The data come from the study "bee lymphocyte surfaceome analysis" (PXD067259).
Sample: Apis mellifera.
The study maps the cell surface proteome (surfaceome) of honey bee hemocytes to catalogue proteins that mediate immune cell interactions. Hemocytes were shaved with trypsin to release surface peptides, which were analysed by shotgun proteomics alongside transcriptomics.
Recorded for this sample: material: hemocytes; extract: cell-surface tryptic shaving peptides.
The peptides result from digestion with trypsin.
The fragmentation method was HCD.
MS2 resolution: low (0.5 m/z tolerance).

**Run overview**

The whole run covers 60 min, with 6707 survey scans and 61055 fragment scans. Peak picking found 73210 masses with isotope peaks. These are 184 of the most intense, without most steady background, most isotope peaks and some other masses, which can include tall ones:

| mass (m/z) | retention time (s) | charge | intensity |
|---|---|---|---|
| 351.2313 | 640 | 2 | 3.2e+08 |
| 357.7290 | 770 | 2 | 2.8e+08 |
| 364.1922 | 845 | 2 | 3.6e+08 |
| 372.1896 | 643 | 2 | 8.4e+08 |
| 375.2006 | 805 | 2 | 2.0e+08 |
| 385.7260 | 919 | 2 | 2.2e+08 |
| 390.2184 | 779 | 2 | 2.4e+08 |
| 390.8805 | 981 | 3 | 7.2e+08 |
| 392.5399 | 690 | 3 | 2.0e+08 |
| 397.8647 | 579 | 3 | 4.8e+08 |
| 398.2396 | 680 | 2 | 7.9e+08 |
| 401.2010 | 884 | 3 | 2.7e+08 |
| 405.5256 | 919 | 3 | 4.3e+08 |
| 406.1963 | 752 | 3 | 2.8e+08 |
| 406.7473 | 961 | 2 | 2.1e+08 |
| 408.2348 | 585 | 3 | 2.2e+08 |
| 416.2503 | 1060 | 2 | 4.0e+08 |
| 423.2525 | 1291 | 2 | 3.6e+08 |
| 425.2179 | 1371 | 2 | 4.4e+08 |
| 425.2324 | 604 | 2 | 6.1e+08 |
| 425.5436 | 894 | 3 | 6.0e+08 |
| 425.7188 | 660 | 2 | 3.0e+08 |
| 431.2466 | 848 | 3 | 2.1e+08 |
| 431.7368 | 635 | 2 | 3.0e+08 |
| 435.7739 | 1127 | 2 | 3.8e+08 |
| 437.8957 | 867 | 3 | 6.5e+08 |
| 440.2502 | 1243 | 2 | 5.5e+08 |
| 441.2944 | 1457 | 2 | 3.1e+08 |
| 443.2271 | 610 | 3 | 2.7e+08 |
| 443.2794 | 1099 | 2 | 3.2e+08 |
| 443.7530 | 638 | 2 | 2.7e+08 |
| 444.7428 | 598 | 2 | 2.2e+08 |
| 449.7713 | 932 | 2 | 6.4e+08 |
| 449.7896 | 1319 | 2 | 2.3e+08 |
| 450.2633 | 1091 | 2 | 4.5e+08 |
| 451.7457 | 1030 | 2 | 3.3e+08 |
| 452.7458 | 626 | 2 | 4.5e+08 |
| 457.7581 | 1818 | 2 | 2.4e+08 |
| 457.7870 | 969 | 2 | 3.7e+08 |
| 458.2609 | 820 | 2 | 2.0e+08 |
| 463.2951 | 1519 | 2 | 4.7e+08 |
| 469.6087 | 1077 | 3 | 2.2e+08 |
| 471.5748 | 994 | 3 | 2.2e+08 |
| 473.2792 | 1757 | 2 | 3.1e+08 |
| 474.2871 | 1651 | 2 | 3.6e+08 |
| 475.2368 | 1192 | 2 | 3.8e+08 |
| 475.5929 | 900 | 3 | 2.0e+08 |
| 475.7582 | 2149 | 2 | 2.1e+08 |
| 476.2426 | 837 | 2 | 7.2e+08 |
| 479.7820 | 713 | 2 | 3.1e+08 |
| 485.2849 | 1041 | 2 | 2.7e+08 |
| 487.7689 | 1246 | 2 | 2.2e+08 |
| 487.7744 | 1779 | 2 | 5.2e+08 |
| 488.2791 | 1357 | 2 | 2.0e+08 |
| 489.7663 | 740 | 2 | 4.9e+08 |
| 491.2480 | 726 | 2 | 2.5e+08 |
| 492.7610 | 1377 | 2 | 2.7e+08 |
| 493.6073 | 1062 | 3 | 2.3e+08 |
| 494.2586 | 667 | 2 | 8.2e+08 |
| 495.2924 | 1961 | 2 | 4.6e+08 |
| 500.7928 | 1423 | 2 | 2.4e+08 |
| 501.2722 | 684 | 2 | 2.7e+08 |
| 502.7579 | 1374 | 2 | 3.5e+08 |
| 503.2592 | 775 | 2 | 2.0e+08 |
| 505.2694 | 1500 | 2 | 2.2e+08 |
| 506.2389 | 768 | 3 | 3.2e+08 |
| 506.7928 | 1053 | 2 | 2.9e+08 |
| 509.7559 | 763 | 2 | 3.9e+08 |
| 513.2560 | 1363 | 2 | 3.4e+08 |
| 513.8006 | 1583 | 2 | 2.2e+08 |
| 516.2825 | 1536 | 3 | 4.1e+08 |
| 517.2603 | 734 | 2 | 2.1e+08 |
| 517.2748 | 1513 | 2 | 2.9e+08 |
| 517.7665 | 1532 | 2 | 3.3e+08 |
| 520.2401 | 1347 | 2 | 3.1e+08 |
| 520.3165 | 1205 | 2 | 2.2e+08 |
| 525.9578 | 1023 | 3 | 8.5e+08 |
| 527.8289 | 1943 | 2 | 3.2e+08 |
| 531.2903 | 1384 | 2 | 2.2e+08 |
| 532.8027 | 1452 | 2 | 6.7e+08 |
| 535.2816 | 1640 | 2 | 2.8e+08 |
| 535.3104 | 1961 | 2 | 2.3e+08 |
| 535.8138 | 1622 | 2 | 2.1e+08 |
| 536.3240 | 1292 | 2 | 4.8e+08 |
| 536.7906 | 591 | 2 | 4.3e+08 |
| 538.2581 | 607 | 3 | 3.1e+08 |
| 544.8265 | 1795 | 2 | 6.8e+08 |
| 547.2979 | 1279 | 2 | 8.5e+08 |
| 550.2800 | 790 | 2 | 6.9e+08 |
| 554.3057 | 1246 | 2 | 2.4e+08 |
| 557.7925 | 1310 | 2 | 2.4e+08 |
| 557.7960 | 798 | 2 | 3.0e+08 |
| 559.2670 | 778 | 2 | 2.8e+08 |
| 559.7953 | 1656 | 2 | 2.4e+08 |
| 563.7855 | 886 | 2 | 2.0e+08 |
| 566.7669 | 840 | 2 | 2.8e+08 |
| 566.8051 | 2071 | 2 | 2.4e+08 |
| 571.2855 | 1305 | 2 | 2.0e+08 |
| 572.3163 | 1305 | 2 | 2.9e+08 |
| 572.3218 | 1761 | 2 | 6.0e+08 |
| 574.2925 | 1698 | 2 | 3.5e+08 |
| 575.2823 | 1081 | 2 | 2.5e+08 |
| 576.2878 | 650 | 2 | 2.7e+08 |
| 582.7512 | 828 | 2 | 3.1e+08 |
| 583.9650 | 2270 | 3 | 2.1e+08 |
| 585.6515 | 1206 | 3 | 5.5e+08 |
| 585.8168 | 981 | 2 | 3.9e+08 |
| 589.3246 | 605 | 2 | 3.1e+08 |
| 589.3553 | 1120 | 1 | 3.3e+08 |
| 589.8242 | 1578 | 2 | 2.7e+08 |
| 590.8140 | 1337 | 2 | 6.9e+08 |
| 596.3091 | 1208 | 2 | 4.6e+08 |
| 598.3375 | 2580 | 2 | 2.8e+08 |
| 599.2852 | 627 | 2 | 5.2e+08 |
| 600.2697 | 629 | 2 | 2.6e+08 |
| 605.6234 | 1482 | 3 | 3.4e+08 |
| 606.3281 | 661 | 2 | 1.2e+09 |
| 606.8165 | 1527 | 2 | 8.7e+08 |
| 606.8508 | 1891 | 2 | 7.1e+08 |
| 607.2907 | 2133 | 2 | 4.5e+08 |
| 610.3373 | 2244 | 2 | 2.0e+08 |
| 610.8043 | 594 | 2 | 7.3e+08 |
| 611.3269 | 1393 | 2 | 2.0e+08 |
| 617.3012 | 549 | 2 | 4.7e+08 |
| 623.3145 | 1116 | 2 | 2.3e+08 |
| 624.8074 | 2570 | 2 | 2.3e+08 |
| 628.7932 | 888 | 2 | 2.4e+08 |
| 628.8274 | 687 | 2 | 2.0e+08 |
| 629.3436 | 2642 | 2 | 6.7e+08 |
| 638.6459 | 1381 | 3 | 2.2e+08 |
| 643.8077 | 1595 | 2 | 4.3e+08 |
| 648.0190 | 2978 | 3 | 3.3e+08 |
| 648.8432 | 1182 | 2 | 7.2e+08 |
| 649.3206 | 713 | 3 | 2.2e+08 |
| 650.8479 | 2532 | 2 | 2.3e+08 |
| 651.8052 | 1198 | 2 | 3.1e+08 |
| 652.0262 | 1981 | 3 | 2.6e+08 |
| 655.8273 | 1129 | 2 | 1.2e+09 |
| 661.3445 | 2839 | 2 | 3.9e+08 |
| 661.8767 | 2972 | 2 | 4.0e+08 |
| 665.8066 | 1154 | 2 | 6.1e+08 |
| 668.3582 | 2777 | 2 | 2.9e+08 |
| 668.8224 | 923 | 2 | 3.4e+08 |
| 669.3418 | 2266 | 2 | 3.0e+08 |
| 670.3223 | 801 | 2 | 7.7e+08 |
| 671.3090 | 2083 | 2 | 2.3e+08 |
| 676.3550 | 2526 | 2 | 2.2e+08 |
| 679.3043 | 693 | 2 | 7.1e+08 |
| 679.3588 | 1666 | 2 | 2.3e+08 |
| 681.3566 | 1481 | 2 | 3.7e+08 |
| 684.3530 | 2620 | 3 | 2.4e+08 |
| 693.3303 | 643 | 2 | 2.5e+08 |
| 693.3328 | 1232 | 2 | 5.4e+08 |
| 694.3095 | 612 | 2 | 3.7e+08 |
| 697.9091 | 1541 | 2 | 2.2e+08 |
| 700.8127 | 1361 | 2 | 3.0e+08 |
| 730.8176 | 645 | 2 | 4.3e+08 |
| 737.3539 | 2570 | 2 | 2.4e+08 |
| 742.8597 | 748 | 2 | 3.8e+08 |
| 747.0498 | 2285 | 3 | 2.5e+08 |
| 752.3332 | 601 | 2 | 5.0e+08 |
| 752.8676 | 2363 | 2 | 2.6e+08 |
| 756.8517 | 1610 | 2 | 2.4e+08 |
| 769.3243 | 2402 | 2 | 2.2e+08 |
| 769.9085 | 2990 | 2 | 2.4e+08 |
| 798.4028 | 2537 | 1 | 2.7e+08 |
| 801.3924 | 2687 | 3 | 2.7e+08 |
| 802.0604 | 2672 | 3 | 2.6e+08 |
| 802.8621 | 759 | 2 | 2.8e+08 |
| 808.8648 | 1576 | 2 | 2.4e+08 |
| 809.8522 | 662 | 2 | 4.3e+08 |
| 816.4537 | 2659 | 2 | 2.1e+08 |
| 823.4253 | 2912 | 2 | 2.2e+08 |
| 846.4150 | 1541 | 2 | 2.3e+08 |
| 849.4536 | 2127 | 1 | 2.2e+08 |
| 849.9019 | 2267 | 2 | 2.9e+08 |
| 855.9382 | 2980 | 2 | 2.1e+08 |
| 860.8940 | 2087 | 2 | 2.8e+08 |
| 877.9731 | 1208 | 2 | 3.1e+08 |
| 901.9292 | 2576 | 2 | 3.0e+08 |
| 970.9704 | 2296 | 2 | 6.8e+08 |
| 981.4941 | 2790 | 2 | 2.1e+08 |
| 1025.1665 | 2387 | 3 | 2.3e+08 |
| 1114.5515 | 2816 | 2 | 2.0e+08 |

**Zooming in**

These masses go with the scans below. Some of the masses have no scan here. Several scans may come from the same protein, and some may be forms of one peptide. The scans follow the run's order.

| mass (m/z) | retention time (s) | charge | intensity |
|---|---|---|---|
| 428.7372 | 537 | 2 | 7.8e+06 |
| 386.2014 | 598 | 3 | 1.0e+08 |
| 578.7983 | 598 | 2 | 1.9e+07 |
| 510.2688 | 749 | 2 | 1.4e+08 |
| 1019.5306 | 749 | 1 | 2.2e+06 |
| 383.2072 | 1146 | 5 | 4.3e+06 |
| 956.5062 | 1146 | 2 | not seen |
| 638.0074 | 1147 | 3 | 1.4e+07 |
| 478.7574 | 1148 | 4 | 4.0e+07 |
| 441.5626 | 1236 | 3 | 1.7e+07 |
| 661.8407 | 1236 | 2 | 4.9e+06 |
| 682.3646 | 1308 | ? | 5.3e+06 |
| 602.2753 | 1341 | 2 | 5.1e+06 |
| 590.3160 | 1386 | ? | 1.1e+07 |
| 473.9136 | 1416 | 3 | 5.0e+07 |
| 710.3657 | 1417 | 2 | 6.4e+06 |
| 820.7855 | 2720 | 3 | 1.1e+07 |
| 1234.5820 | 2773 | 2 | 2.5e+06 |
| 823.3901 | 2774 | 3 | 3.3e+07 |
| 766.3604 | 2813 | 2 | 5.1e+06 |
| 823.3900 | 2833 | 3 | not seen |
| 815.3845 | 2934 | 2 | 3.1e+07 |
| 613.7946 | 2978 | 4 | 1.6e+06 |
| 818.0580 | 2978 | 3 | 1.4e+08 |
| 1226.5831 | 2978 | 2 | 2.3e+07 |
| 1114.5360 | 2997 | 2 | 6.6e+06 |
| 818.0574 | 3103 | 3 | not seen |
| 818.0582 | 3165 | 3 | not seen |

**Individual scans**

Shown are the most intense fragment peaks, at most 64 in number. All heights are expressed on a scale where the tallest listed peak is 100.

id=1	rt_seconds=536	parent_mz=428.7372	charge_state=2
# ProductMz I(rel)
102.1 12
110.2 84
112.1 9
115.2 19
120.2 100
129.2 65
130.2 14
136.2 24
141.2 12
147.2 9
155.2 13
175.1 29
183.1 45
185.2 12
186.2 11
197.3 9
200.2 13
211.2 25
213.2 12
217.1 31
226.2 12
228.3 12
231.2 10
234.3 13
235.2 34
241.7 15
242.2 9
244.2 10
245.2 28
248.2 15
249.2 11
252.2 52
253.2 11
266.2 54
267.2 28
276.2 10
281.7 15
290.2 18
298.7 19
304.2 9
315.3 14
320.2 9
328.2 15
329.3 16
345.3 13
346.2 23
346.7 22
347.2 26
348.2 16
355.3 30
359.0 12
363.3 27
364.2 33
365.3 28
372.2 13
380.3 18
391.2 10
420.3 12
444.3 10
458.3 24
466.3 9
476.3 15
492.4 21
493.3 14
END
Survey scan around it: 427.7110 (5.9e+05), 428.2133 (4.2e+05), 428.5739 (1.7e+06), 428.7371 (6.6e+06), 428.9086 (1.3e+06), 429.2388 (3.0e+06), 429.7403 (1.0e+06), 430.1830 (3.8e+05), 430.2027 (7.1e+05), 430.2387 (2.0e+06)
Peaks accounted for: 102.1 is y1-H2O; 110.2 is H immonium; 200.2 is a2; 211.2 is b2-NH3; 228.3 is b2; 267.2 is y2; 364.2 is y3; 365.3 is b3; 476.3 is b4-NH3; 492.4 is y4
Possible sequences: {"LNHKPFT": "confident, 99%"}

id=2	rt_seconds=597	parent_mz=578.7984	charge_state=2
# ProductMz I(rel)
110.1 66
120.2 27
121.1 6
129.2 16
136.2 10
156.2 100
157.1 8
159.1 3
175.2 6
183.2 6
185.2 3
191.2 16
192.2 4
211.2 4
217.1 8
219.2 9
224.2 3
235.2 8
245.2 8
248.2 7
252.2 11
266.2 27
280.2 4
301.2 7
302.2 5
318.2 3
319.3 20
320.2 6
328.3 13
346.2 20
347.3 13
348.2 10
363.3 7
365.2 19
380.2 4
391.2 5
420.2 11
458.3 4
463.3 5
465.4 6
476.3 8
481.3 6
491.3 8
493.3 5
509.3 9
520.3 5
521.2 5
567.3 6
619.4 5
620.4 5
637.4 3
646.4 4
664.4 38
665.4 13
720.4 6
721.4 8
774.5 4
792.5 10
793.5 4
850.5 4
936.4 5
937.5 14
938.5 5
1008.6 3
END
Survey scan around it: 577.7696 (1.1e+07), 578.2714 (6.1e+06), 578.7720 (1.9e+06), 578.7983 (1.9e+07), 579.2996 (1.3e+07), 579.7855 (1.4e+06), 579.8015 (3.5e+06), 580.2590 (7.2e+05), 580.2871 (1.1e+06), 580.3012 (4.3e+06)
Against scan 1, this peptide measures about 300.12 Da heavier. Recurring here: that scan's b3. Moved by the same mass: that scan's y2 to 567.3 (y4 here), y3 to 664.4 (y5 here), y4 to 792.5 (y6 here).
Peaks accounted for: 110.1 is H immonium; 120.2 is F immonium; 136.2 is Y immonium; 156.2 is y1; 211.2 is b2-NH3; 301.2 is y2-H2O; 319.3 is y2; 365.2 is b3; 420.2 is y3; 476.3 is b4-NH3; 493.3 is b4; 567.3 is y4; 646.4 is y5-H2O; 664.4 is y5; 665.4 is y5 iso1; 720.4 is b6-NH3; 774.5 is y6-H2O; 792.5 is y6; 793.5 is y6 iso1
Possible sequences: {"LNHKPFTYH": "confident, 99%"}

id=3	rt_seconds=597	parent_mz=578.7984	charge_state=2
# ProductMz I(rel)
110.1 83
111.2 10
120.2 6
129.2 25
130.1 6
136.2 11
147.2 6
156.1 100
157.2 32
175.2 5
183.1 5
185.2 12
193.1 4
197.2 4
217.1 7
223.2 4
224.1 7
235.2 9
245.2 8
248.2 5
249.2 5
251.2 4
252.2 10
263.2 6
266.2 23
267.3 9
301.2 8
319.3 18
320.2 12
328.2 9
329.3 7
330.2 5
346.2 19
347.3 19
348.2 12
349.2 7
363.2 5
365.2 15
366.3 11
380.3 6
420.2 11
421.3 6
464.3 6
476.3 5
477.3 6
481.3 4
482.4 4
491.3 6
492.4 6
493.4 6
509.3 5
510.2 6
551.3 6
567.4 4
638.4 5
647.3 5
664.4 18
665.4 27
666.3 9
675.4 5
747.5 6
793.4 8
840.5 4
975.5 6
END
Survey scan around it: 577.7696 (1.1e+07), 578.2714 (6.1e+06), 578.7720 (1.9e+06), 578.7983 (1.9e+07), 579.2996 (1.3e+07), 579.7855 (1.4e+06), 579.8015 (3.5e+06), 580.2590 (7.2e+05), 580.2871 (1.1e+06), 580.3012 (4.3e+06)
The same precursor as scan 2 and at about the same time. Shared peaks include that scan's b3, b4, y1, y2, y3, y4 and y5.
Peaks accounted for: 110.1 is H immonium; 120.2 is F immonium; 136.2 is Y immonium; 156.1 is y1; 301.2 is y2-H2O; 319.3 is y2; 365.2 is b3; 420.2 is y3; 476.3 is b4-NH3; 493.4 is b4; 567.4 is y4; 664.4 is y5
Possible sequences: {"LNHKPFTYH": "confident, 99%"}

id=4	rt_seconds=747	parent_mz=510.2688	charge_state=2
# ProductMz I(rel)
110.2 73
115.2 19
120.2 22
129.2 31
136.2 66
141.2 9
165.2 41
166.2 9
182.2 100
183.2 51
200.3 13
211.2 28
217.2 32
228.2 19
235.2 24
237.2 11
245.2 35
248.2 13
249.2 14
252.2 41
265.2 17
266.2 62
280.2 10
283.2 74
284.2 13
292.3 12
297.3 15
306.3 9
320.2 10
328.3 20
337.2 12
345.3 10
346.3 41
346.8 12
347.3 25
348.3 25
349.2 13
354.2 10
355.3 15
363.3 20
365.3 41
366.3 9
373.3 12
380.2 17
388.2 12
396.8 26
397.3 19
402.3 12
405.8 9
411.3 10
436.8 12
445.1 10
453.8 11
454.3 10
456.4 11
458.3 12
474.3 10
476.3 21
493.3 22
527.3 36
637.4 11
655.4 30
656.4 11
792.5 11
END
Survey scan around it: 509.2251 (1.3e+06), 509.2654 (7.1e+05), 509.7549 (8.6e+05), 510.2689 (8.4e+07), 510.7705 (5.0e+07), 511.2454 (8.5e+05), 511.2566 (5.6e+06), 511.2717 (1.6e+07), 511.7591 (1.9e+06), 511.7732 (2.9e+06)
Against scan 2, this peptide measures about 137.06 Da lighter. Recurring here: that scan's b3 and b4. Shifted by that mass: scan 2's y2 to 182.2 (y1 here), y3 to 283.2 (y2 here), y5 to 527.3 (y4 here), y6 to 655.4 (y5 here).
Peaks accounted for: 110.2 is H immonium; 120.2 is F immonium; 136.2 is Y immonium; 182.2 is y1; 200.3 is a2; 211.2 is b2-NH3; 228.2 is b2; 265.2 is y2-H2O; 283.2 is y2; 328.3 is y5(2+); 337.2 is a3; 348.3 is b3-NH3; 365.3 is b3; 366.3 is b3 iso1; 396.8 is y6(2+); 453.8 is y7(2+); 476.3 is b4-NH3; 493.3 is b4; 527.3 is y4; 637.4 is y5-H2O; 655.4 is y5; 656.4 is y5 iso1; 792.5 is y6
Possible sequences: {"LNHKPFTY": "confident, 99%"}

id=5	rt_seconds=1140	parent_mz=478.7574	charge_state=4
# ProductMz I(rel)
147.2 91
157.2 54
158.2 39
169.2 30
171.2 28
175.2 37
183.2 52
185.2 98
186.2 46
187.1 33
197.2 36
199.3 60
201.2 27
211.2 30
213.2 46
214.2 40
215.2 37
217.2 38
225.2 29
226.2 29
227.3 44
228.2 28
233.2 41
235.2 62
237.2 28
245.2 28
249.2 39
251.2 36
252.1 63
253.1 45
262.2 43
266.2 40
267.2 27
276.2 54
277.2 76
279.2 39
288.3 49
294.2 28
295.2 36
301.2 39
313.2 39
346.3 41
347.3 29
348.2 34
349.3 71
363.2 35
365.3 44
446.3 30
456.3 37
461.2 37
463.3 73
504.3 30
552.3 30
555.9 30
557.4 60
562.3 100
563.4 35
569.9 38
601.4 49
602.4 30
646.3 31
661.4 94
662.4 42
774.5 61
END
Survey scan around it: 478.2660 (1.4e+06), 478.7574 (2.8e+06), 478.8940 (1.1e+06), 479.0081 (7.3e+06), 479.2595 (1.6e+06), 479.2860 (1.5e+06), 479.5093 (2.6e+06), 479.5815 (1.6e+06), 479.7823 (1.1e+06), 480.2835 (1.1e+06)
Peaks accounted for: 147.2 is y1; 245.2 is y2-NH3; 262.2 is y2; 349.3 is y3; 365.3 is b3; 446.3 is y4-NH3; 456.3 is y8(2+); 463.3 is y4; 562.3 is y5; 563.4 is y5 iso1; 569.9 is b9(2+); 661.4 is y6; 662.4 is y6 iso1; 774.5 is y7
Possible sequences: {"LNHKPFTYHIVVNSDK": "confident, 99%"}

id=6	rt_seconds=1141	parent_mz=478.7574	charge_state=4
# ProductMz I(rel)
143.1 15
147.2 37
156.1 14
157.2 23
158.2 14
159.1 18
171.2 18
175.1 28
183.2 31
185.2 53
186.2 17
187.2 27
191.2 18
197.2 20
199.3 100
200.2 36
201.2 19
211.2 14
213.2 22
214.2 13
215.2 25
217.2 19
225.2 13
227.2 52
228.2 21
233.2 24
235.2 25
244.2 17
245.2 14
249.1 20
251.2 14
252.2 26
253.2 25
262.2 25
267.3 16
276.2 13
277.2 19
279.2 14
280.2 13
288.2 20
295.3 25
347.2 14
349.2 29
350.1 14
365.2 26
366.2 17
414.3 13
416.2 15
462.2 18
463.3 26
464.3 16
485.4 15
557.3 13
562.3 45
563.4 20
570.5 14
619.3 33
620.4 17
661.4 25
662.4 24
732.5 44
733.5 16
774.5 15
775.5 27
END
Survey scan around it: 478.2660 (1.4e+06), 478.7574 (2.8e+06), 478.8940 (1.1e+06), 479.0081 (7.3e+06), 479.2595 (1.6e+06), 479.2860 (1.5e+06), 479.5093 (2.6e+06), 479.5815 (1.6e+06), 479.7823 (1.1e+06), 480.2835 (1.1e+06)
Same precursor as scan 5 and at about the same time. Shared peaks include scan 5's b3, y1, y2, y3, y4, y5, y6 and y7.
Peaks accounted for: 147.2 is y1; 183.2 is b3(2+); 211.2 is b2-NH3; 244.2 is y2-H2O; 262.2 is y2; 347.2 is b3-H2O; 349.2 is y3; 365.2 is b3; 463.3 is y4; 562.3 is y5; 563.4 is y5 iso1; 661.4 is y6; 774.5 is y7
Possible sequences: {"LNHKPFTYHIVVNSDK": "confident, 99%"}

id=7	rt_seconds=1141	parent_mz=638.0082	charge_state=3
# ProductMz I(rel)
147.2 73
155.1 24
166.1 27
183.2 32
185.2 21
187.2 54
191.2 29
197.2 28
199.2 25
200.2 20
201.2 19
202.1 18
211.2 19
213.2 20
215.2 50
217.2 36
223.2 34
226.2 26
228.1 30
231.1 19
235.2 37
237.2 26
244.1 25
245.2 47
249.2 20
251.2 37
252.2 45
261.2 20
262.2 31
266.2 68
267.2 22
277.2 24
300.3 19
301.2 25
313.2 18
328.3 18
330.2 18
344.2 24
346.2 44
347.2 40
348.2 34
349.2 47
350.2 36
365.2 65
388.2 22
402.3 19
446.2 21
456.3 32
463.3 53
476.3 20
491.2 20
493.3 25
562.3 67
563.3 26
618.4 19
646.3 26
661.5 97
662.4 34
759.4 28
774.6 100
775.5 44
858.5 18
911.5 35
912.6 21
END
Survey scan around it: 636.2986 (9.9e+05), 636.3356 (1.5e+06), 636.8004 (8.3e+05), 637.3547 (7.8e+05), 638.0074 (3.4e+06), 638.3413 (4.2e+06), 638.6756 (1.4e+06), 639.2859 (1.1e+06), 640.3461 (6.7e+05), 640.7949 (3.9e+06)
Same neutral mass as scan 5, in a different charge state and at about the same time. Recurring here: that scan's b3, y1, y2, y3, y4, y5, y6 and y8(2+).
Peaks accounted for: 147.2 is y1; 183.2 is b3(2+); 211.2 is b2-NH3; 228.1 is b2; 244.1 is y2-H2O; 262.2 is y2; 349.2 is y3; 365.2 is b3; 446.2 is y4-NH3; 456.3 is y8(2+); 463.3 is y4; 476.3 is b4-NH3; 493.3 is b4; 562.3 is y5; 563.3 is y5 iso1; 661.5 is y6; 662.4 is y6 iso1; 774.6 is y7 or y13(2+); 911.5 is y8; 912.6 is y8 iso1
Possible sequences: {"LNHKPFTYHIVVNSDK": "confident, 99%"}

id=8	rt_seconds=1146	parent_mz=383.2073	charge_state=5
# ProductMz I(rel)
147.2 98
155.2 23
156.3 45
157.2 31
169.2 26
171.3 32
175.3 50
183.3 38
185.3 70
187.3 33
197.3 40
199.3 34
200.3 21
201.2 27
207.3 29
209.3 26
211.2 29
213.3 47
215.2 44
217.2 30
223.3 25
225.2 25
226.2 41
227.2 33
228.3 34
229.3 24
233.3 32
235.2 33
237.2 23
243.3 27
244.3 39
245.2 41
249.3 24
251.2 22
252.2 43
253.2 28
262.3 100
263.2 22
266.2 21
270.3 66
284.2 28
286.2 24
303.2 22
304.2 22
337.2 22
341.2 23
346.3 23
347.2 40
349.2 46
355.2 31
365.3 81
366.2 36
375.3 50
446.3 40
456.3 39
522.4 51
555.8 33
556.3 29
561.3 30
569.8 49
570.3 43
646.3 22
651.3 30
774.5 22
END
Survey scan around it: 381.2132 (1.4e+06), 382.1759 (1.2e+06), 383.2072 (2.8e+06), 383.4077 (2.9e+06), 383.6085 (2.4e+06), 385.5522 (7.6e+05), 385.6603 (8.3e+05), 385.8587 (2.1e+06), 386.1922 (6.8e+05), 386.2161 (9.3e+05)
The same neutral mass as scan 5, in a different charge state and at about the same time. The peaks in common include scan 5's b3, b9(2+), y1, y2, y3 and y8(2+).
Peaks accounted for: 147.2 is y1; 183.3 is b3(2+); 211.2 is b2-NH3; 228.3 is b2; 262.3 is y2; 337.2 is a3; 349.2 is y3; 365.3 is b3; 456.3 is y8(2+); 569.8 is b9(2+); 774.5 is y7 or y13(2+)
Possible sequences: {"LNHKPFTYHIVVNSDK": "probable, 95%"}

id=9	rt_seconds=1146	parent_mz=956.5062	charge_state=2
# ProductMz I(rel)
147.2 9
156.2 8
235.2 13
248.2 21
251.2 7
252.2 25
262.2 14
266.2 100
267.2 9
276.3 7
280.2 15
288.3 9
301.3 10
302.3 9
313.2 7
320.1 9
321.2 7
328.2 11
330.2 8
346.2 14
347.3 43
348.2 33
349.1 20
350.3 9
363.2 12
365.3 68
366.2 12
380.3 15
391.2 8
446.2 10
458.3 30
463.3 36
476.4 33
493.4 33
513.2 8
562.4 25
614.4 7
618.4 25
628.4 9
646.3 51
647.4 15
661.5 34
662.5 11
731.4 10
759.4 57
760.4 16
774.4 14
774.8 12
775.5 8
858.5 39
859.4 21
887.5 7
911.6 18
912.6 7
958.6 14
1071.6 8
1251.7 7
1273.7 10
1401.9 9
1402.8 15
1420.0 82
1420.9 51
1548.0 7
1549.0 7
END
The same neutral mass as scan 8, in a different charge state and at about the same time. Recurring here: scan 8's b3, y1 and y2.
Peaks accounted for: 147.2 is y1; 262.2 is y2; 347.3 is b3-H2O; 365.3 is b3; 366.2 is b3 iso1; 446.2 is y4-NH3; 463.3 is y4; 476.4 is b4-NH3; 493.4 is b4; 562.4 is y5; 661.5 is y6; 662.5 is y6 iso1; 774.4 is y7; 911.6 is y8; 912.6 is y8 iso1; 1251.7 is b10; 1401.9 is y12-H2O; 1402.8 is y12-NH3; 1420.0 is y12; 1420.9 is y12 iso1; 1548.0 is y13; 1549.0 is y13 iso1
Possible sequences: {"LNHKPFTYHIVVNSDK": "confident, 99%"}

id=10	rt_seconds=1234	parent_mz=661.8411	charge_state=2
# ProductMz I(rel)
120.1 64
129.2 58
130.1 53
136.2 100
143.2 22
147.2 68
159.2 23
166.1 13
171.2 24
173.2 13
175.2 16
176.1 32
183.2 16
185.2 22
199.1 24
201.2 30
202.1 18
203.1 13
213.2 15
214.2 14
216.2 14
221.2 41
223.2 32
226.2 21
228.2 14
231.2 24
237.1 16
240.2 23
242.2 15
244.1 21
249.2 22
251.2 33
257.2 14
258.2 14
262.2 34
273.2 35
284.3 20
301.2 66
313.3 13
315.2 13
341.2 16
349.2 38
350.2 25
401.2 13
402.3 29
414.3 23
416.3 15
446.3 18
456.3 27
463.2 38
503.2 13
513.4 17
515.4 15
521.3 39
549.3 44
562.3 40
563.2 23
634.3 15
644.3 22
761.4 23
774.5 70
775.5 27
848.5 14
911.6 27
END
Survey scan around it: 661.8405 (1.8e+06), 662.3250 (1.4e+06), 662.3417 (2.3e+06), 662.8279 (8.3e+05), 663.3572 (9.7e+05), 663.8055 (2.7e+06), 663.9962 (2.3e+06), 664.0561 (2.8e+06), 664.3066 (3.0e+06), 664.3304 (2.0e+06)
Relative to scan 9, the neutral mass is about 589.33 Da lighter. The peaks in common include scan 9's y1, y2, y4, y5, y7 and y8.
Peaks accounted for: 129.2 is y1-H2O; 136.2 is Y immonium; 147.2 is y1; 221.2 is a2; 231.2 is b2-H2O; 244.1 is y2-H2O; 249.2 is b2; 262.2 is y2; 349.2 is y3; 446.3 is y4-NH3; 456.3 is y8(2+); 463.2 is y4; 521.3 is a4; 549.3 is b4; 562.3 is y5; 644.3 is b5-H2O or y6-NH3; 761.4 is b6; 774.5 is y7; 775.5 is y7 iso1; 911.6 is y8
Possible sequences: {"FTYHIVVNSDK": "confident, 99%"}

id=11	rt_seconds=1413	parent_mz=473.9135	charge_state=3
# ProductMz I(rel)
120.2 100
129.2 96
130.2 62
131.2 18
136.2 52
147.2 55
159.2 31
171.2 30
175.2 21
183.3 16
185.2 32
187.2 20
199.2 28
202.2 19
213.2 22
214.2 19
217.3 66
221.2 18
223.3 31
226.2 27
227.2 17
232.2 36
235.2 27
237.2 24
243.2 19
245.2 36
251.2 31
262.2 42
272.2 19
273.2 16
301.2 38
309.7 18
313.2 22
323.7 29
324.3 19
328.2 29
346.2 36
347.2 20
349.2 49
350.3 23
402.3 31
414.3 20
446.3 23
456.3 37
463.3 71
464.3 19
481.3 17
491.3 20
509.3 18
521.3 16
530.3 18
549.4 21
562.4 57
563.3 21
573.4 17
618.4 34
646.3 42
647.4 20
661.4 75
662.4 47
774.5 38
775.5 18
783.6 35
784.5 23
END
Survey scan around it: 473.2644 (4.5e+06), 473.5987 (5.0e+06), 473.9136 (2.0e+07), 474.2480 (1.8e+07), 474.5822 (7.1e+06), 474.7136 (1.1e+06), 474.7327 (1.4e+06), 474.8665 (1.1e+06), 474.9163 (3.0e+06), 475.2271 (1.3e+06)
Relative to scan 10, this peptide measures about 97.05 Da heavier. The peaks in common include scan 10's y1, y2, y3, y4, y5, y7 and y8(2+). Moved by the same mass: scan 10's b2 to 346.2 (b3 here), b4 to 646.3 (b5 here).
Peaks accounted for: 120.2 is F immonium; 136.2 is Y immonium; 147.2 is y1; 175.2 is y3(2+); 217.3 is a2; 232.2 is y4(2+); 245.2 is b2; 262.2 is y2; 323.7 is b5(2+); 328.2 is b3-H2O; 346.2 is b3; 349.2 is y3; 446.3 is y4-NH3; 456.3 is y8(2+); 463.3 is y4; 464.3 is y4 iso1; 481.3 is a4; 491.3 is b4-H2O; 509.3 is b4; 562.4 is y5; 563.3 is y5 iso1; 646.3 is b5; 647.4 is b5 iso1; 661.4 is y6; 774.5 is y7; 775.5 is y7 iso1
Possible sequences: {"PFTYHIVVNSDK": "confident, 99%"}

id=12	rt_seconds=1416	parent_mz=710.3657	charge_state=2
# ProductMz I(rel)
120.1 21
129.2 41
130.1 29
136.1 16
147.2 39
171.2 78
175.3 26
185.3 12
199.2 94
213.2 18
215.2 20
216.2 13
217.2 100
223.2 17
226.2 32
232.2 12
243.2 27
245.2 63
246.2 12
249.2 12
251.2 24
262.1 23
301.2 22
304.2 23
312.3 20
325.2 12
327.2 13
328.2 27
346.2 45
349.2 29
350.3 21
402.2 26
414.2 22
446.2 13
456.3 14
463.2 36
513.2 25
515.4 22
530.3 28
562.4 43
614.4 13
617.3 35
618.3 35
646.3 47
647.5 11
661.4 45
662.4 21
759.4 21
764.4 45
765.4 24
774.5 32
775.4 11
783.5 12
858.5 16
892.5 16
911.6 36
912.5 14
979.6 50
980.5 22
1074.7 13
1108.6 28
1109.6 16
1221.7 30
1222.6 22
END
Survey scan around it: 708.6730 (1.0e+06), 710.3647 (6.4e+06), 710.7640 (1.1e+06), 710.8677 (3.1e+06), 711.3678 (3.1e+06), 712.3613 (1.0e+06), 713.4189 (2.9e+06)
The same neutral mass as scan 11, at another charge and at about the same time. Shared peaks include scan 11's y1, y2, y3, y4, y5, y6, y7 and y8(2+).
Peaks accounted for: 120.1 is F immonium; 129.2 is y1-H2O; 136.1 is Y immonium; 147.2 is y1; 217.2 is a2; 245.2 is b2; 262.1 is y2; 328.2 is b3-H2O; 346.2 is b3; 349.2 is y3; 446.2 is y4-NH3; 456.3 is y8(2+); 463.2 is y4; 562.4 is y5; 646.3 is b5; 647.5 is b5 iso1; 661.4 is y6; 662.4 is y6 iso1; 759.4 is b6; 774.5 is y7; 775.4 is y7 iso1; 858.5 is b7; 911.6 is y8; 912.5 is y8 iso1; 1074.7 is y9
Possible sequences: {"PFTYHIVVNSDK": "confident, 99%"}

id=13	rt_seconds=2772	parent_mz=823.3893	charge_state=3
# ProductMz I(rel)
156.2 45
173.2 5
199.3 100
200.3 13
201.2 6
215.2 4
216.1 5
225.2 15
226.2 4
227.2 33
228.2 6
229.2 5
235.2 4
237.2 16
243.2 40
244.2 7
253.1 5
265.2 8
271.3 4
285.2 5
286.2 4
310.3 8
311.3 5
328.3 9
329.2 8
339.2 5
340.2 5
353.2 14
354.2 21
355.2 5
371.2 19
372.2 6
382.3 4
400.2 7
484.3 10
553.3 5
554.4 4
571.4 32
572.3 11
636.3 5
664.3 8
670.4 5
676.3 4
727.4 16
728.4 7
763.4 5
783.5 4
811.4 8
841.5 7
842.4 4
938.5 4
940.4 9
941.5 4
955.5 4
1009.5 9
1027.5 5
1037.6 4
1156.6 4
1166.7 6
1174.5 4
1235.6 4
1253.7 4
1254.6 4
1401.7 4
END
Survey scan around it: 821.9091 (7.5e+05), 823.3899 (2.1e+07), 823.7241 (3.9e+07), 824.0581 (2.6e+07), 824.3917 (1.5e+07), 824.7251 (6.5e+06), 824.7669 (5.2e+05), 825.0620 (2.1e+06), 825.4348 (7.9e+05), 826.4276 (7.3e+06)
Peaks accounted for: 156.2 is y1; 199.3 is a2; 225.2 is y2-H2O; 227.2 is b2; 243.2 is y2; 310.3 is b3-H2O; 328.3 is b3; 353.2 is y3-H2O; 354.2 is y3-NH3; 355.2 is y3-NH3 iso1; 371.2 is y3; 372.2 is y3 iso1; 484.3 is y4; 553.3 is y5-H2O; 571.4 is y5; 572.3 is y5 iso1; 670.4 is y6; 727.4 is y7; 728.4 is y7 iso1; 841.5 is y8; 842.4 is y8 iso1; 938.5 is y9-NH3; 940.4 is b16-H2O(2+); 955.5 is y9; 1009.5 is a8; 1037.6 is b8; 1166.7 is b9; 1235.6 is b10-H2O; 1253.7 is b10; 1254.6 is b10 iso1
Possible sequences: {"LITYFDHFESM(ox)LNNGVSIQSH": "confident, 99%"}

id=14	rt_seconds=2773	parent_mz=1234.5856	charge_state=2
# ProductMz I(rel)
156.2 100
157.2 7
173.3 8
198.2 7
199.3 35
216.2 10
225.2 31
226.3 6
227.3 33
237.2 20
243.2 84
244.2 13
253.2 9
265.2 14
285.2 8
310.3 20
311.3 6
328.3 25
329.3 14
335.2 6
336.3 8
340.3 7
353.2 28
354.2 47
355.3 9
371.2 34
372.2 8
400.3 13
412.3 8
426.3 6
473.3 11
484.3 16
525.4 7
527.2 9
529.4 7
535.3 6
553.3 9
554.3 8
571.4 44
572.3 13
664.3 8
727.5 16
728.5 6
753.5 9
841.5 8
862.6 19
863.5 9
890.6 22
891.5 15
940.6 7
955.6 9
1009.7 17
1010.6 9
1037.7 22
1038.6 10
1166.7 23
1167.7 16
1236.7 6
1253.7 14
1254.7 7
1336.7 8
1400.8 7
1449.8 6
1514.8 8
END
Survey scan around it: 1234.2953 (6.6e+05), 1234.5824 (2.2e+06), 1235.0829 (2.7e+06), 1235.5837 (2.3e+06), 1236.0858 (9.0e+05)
Same neutral mass as scan 13, at another charge and at about the same time. Shared peaks include scan 13's y1, y2, y3, y4, y5, y7, y8 and y9.
Peaks accounted for: 156.2 is y1; 199.3 is a2; 225.2 is y2-H2O; 227.3 is b2; 243.2 is y2; 310.3 is b3-H2O; 328.3 is b3; 353.2 is y3-H2O; 354.2 is y3-NH3; 355.3 is y3-NH3 iso1; 371.2 is y3; 372.2 is y3 iso1; 473.3 is b4-H2O; 484.3 is y4; 553.3 is y5-H2O; 571.4 is y5; 572.3 is y5 iso1; 727.5 is y7; 728.5 is y7 iso1; 753.5 is b6; 841.5 is y8; 862.6 is a7; 890.6 is b7; 891.5 is b7 iso1; 955.6 is y9; 1009.7 is a8; 1037.7 is b8; 1038.6 is b8 iso1; 1166.7 is b9; 1167.7 is b9 iso1; 1236.7 is b10-NH3; 1253.7 is b10; 1254.7 is b10 iso1; 1400.8 is b11
Possible sequences: {"LITYFDHFESM(ox)LNNGVSIQSH": "confident, 99%"}

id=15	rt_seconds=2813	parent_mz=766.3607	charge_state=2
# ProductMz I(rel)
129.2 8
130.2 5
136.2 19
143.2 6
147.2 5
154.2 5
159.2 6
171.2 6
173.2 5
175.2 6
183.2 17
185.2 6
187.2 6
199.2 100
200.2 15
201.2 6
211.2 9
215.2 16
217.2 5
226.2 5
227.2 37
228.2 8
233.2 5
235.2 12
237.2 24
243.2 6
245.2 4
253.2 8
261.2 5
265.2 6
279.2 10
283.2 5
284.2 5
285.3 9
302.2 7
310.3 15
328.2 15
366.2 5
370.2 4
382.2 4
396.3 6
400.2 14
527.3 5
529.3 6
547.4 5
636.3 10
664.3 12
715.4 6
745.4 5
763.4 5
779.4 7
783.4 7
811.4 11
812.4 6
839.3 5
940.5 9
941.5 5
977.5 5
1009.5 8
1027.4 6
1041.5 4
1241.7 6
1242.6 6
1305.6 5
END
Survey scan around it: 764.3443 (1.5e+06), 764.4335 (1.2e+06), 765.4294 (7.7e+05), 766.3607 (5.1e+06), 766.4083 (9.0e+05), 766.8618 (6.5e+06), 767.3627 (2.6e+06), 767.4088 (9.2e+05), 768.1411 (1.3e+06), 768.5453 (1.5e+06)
Peaks accounted for: 136.2 is Y immonium; 199.2 is a2; 227.2 is b2; 261.2 is y2-H2O; 279.2 is y2; 310.3 is b3-H2O; 328.2 is b3; 366.2 is y3; 779.4 is y6; 1009.5 is a8; 1041.5 is y8; 1305.6 is y10
Possible sequences: {"LITYFDHFESM(ox)L": "confident, 99%"}

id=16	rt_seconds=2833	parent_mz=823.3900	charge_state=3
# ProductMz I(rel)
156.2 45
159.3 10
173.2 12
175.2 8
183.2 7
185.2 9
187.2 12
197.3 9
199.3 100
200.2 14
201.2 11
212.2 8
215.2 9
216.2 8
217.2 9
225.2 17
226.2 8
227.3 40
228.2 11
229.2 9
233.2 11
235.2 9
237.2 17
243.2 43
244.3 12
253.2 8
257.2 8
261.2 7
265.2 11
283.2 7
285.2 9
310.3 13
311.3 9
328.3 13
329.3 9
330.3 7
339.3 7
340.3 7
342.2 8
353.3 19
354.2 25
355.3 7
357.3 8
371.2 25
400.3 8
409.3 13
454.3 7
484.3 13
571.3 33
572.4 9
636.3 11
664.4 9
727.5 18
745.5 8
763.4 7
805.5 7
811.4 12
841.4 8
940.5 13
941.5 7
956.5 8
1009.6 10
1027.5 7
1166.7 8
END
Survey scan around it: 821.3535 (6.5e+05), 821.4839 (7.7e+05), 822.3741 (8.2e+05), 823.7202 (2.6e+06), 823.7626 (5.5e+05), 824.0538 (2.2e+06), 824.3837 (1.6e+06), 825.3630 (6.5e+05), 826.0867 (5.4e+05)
The same precursor as scan 13. Recurring here: that scan's b9, y1, y2, y3, y4, y5, y7 and y8.
Peaks accounted for: 156.2 is y1; 199.3 is a2; 225.2 is y2-H2O; 227.3 is b2; 243.2 is y2; 310.3 is b3-H2O; 328.3 is b3; 353.3 is y3-H2O; 354.2 is y3-NH3; 355.3 is y3-NH3 iso1; 371.2 is y3; 484.3 is y4; 571.3 is y5; 572.4 is y5 iso1; 727.5 is y7; 805.5 is b13-H2O(2+); 841.4 is y8; 940.5 is b16-H2O(2+); 1009.6 is a8; 1166.7 is b9
Possible sequences: {"LITYFDHFESM(ox)LNNGVSIQSH": "confident, 99%"}

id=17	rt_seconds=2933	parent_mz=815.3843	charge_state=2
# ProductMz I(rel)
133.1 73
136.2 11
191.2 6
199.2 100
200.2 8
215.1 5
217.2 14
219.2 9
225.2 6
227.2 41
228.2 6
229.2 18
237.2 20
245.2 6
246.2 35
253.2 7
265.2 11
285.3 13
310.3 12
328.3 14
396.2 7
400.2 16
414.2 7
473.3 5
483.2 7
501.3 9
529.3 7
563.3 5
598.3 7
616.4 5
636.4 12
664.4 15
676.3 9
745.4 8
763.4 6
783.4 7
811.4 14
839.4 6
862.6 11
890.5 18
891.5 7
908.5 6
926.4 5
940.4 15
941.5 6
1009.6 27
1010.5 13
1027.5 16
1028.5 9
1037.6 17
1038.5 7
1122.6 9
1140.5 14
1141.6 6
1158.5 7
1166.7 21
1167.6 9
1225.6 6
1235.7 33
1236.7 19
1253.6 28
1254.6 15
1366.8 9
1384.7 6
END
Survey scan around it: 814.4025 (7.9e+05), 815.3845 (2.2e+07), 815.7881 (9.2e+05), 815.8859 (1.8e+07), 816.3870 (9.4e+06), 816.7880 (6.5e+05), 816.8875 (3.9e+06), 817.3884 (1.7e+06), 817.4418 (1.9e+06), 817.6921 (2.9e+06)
Against scan 13, this peptide measures about 838.39 Da lighter. Recurring here: scan 13's b2, b3, b8, b9 and b10.
Peaks accounted for: 133.1 is y1; 136.2 is Y immonium; 199.2 is a2; 227.2 is b2; 229.2 is y2-NH3; 246.2 is y2; 310.3 is b3-H2O; 328.3 is b3; 473.3 is b4-H2O; 890.5 is b7; 891.5 is b7 iso1; 1009.6 is a8; 1037.6 is b8; 1038.5 is b8 iso1; 1166.7 is b9; 1167.6 is b9 iso1; 1225.6 is a10; 1235.7 is b10-H2O; 1236.7 is b10-H2O iso1; 1253.6 is b10; 1254.6 is b10 iso1; 1366.8 is b11-H2O; 1384.7 is b11
Possible sequences: {"LITYFDHFESMLN": "confident, 99%"}

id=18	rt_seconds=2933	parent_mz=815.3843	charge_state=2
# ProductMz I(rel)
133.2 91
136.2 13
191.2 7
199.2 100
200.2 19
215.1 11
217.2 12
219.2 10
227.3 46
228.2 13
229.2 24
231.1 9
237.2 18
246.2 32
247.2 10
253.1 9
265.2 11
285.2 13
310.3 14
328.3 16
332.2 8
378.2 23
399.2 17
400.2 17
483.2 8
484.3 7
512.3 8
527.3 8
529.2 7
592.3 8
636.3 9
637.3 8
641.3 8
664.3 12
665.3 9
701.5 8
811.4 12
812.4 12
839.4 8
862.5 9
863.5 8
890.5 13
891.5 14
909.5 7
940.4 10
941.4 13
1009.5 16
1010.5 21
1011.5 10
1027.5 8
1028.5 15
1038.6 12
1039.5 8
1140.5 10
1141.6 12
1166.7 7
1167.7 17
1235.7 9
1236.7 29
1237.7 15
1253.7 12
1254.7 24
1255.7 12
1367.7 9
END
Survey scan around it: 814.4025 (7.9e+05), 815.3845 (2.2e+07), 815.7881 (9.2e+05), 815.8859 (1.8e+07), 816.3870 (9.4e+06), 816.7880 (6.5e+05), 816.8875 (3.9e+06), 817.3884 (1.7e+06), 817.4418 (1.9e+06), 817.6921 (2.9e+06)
The same precursor as scan 17 and at about the same time. The peaks in common include scan 17's b2, b3, b7, b9, b10, y1 and y2.
Peaks accounted for: 133.2 is y1; 136.2 is Y immonium; 199.2 is a2; 227.3 is b2; 229.2 is y2-NH3; 246.2 is y2; 310.3 is b3-H2O; 328.3 is b3; 862.5 is a7; 890.5 is b7; 1009.5 is a8; 1166.7 is b9; 1253.7 is b10
Possible sequences: {"LITYFDHFESMLN": "confident, 99%"}

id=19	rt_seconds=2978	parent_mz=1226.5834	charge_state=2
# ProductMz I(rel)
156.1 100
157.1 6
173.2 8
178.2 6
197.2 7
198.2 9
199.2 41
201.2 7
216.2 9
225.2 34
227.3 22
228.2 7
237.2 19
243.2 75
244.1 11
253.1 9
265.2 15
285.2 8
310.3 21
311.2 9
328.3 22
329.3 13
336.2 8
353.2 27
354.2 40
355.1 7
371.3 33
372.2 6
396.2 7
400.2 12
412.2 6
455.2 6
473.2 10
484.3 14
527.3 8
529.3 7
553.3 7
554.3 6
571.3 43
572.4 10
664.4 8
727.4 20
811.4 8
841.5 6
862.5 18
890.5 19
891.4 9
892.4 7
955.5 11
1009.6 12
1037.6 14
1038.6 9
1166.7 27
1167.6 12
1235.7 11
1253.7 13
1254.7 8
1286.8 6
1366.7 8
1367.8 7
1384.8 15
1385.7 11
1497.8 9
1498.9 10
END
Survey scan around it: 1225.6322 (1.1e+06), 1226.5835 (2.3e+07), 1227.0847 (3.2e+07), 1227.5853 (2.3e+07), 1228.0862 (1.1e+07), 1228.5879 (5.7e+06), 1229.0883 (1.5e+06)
Against scan 13, the neutral mass is about 15.99 Da lighter. Recurring here: scan 13's y1, y2, y3, y4, y5, y7, y8 and y9.
Peaks accounted for: 156.1 is y1; 199.2 is a2; 225.2 is y2-H2O; 227.3 is b2; 243.2 is y2; 310.3 is b3-H2O; 328.3 is b3; 353.2 is y3-H2O; 354.2 is y3-NH3; 355.1 is y3-NH3 iso1; 371.3 is y3; 372.2 is y3 iso1; 473.2 is b4-H2O; 484.3 is y4; 553.3 is y5-H2O; 571.3 is y5; 572.4 is y5 iso1; 727.4 is y7; 841.5 is y8; 862.5 is a7; 890.5 is b7; 891.4 is b7 iso1; 955.5 is y9; 1009.6 is a8; 1037.6 is b8; 1038.6 is b8 iso1; 1166.7 is b9; 1167.6 is b9 iso1; 1235.7 is b10-H2O; 1253.7 is b10; 1254.7 is b10 iso1; 1286.8 is y12; 1366.7 is b11-H2O; 1367.8 is b11-H2O iso1; 1384.8 is b11; 1385.7 is b11 iso1; 1497.8 is b12; 1498.9 is b12 iso1
Possible sequences: {"LITYFDHFESMLNNGVSIQSH": "confident, 99%"}

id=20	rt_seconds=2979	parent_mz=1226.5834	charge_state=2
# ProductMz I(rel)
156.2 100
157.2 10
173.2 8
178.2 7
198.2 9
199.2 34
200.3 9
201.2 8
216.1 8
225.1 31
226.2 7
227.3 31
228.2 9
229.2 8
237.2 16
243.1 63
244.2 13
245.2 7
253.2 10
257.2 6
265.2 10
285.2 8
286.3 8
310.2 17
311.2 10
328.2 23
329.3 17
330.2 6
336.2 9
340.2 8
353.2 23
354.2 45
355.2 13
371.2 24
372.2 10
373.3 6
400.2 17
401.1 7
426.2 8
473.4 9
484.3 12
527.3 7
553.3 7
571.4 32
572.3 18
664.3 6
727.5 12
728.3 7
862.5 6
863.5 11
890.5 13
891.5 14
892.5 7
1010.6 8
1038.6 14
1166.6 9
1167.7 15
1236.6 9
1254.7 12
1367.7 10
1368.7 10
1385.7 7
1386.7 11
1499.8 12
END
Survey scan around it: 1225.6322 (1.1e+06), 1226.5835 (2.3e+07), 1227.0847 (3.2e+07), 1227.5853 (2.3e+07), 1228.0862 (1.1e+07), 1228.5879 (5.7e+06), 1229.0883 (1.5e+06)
Same precursor as scan 19 and at about the same time. Recurring here: that scan's b7, b9, y1, y2, y3, y4, y5 and y7.
Peaks accounted for: 156.2 is y1; 199.2 is a2; 225.1 is y2-H2O; 227.3 is b2; 243.1 is y2; 310.2 is b3-H2O; 328.2 is b3; 353.2 is y3-H2O; 354.2 is y3-NH3; 355.2 is y3-NH3 iso1; 371.2 is y3; 473.4 is b4-H2O; 484.3 is y4; 553.3 is y5-H2O; 571.4 is y5; 727.5 is y7; 728.3 is y7 iso1; 862.5 is a7; 863.5 is b14(2+); 890.5 is b7; 1166.6 is b9
Possible sequences: {"LITYFDHFESMLNNGVSIQSH": "confident, 99%"}

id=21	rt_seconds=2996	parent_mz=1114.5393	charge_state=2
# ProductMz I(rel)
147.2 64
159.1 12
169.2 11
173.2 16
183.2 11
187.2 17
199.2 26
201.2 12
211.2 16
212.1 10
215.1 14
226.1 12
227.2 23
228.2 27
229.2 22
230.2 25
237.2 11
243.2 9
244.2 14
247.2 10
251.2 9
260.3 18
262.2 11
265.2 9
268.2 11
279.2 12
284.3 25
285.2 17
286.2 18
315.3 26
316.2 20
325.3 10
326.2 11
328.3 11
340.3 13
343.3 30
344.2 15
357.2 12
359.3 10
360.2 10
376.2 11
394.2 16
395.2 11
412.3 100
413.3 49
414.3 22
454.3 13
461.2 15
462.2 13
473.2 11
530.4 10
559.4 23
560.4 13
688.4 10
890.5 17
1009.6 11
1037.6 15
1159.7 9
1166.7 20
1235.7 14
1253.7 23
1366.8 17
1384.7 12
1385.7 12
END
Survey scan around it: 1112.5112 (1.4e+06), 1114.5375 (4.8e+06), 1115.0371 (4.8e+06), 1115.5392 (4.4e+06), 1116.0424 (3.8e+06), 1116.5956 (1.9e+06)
Relative to scan 19, this peptide measures about 224.09 Da lighter. Shared peaks include scan 19's b2, b3, b7, b8, b9, b10 and b11. Moved by the same mass: that scan's y3 to 147.2 (y1 here), y4 to 260.3 (y2 here).
Peaks accounted for: 147.2 is y1; 199.2 is a2; 227.2 is b2; 243.2 is y2-NH3; 260.3 is y2; 328.3 is b3; 890.5 is b7; 1009.6 is a8; 1037.6 is b8; 1166.7 is b9; 1235.7 is b10-H2O; 1253.7 is b10; 1384.7 is b11; 1385.7 is b11 iso1
Possible sequences: {"LITYFDHFESMLNNGVSIQ": "confident, 99%"}

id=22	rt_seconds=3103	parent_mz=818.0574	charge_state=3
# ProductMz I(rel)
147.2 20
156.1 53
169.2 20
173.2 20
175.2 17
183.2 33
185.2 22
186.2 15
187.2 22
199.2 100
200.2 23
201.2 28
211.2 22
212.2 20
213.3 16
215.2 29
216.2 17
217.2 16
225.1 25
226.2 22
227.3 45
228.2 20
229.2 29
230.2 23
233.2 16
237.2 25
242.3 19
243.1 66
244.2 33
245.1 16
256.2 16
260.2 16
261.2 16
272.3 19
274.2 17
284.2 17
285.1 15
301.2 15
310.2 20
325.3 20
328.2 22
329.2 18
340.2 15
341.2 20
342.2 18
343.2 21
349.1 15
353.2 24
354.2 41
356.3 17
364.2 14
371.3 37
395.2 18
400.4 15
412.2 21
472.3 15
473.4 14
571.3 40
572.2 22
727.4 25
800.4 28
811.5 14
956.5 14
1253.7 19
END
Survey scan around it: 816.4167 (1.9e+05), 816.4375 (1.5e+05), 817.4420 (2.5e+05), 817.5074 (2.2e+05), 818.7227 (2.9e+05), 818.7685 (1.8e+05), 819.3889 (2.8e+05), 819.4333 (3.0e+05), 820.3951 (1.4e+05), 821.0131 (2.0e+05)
The same neutral mass as scan 19, at another charge, but 2 min later. Recurring here: that scan's b2, b3, b10, y1, y2, y3, y5 and y7.
Peaks accounted for: 156.1 is y1; 199.2 is a2; 225.1 is y2-H2O; 227.3 is b2; 243.1 is y2; 310.2 is b3-H2O; 328.2 is b3; 353.2 is y3-H2O; 354.2 is y3-NH3; 364.2 is y7(2+); 371.3 is y3; 571.3 is y5; 727.4 is y7; 1253.7 is b10
Possible sequences: {"LITYFDHFESMLNNGVSIQSH": "probable, 90%"}

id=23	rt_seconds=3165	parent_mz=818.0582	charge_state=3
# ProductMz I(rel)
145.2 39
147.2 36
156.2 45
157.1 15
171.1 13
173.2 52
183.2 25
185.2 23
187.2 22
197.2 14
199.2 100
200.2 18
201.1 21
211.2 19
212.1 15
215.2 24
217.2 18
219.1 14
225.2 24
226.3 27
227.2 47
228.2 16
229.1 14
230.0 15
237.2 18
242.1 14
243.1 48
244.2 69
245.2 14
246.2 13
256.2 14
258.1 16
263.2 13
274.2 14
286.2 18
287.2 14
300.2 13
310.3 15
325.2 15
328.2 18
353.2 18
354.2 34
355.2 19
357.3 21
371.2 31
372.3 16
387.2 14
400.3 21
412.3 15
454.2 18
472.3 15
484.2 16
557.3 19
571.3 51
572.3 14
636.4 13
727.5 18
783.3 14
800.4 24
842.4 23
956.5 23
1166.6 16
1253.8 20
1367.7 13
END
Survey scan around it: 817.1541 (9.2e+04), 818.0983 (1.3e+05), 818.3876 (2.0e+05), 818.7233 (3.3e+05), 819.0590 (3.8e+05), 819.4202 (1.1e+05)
Same neutral mass as scan 19, in a different charge state, but 3 min later. Shared peaks include scan 19's b9, b10, y1, y2, y3, y4, y5 and y7.
Peaks accounted for: 156.2 is y1; 199.2 is a2; 227.2 is b2; 243.1 is y2; 286.2 is y5(2+); 300.2 is a3; 310.3 is b3-H2O; 328.2 is b3; 353.2 is y3-H2O; 354.2 is y3-NH3; 371.2 is y3; 484.2 is y4; 571.3 is y5; 572.3 is y5 iso1; 727.5 is y7; 1166.6 is b9; 1253.8 is b10
Possible sequences: {"LITYFDHFESMLNNGVSIQSH": "confident, 99%"}

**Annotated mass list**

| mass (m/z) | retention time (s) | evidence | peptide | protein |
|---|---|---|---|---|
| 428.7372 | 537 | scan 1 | LNHKPFT | Hex70b |
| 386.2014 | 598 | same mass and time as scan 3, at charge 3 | LNHKPFTYH | Hex70b |
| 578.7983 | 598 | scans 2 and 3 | LNHKPFTYH | Hex70b |
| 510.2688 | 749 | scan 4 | LNHKPFTY | Hex70b |
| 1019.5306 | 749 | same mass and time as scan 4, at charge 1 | LNHKPFTY | Hex70b |
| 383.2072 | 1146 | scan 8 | LNHKPFTYHIVVNSDK | Hex70b |
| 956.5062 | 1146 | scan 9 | LNHKPFTYHIVVNSDK | Hex70b |
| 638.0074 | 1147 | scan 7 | LNHKPFTYHIVVNSDK | Hex70b |
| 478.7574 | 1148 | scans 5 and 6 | LNHKPFTYHIVVNSDK | Hex70b |
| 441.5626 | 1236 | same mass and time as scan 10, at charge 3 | FTYHIVVNSDK | Hex70b |
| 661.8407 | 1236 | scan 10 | FTYHIVVNSDK | Hex70b |
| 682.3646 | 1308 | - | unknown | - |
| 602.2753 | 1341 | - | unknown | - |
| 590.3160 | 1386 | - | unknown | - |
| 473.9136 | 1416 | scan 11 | PFTYHIVVNSDK | Hex70b |
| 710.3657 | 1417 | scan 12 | PFTYHIVVNSDK | Hex70b |
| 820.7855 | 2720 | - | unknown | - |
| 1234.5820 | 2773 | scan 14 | LITYFDHFESM(ox)LNNGVSIQSH | Hex70b |
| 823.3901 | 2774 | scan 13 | LITYFDHFESM(ox)LNNGVSIQSH | Hex70b |
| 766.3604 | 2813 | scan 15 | LITYFDHFESM(ox)L | Hex70b |
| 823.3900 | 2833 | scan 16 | LITYFDHFESM(ox)LNNGVSIQSH | Hex70b |
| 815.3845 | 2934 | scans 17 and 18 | LITYFDHFESMLN | Hex70b |
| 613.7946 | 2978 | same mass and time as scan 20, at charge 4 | LITYFDHFESMLNNGVSIQSH | Hex70b |
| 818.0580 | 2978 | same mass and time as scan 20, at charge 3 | LITYFDHFESMLNNGVSIQSH | Hex70b |
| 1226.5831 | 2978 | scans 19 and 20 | LITYFDHFESMLNNGVSIQSH | Hex70b |
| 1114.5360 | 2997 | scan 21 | LITYFDHFESMLNNGVSIQ | Hex70b |
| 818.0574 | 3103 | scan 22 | LITYFDHFESMLNNGVSIQSH | Hex70b |
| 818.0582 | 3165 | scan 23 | LITYFDHFESMLNNGVSIQSH | Hex70b |

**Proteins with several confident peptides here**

- Scans 1, 2, 3, 4, 5, 6, 7, 8, 9, 10, 11, 12, 13, 14, 15, 16, 17, 18, 19, 20, 21, 22 and 23: 10 peptides of Hexamerin 70b (Hex70b, Q6J4Q1). These scans cover residues 458-478 and 493-508 of its 683 residues.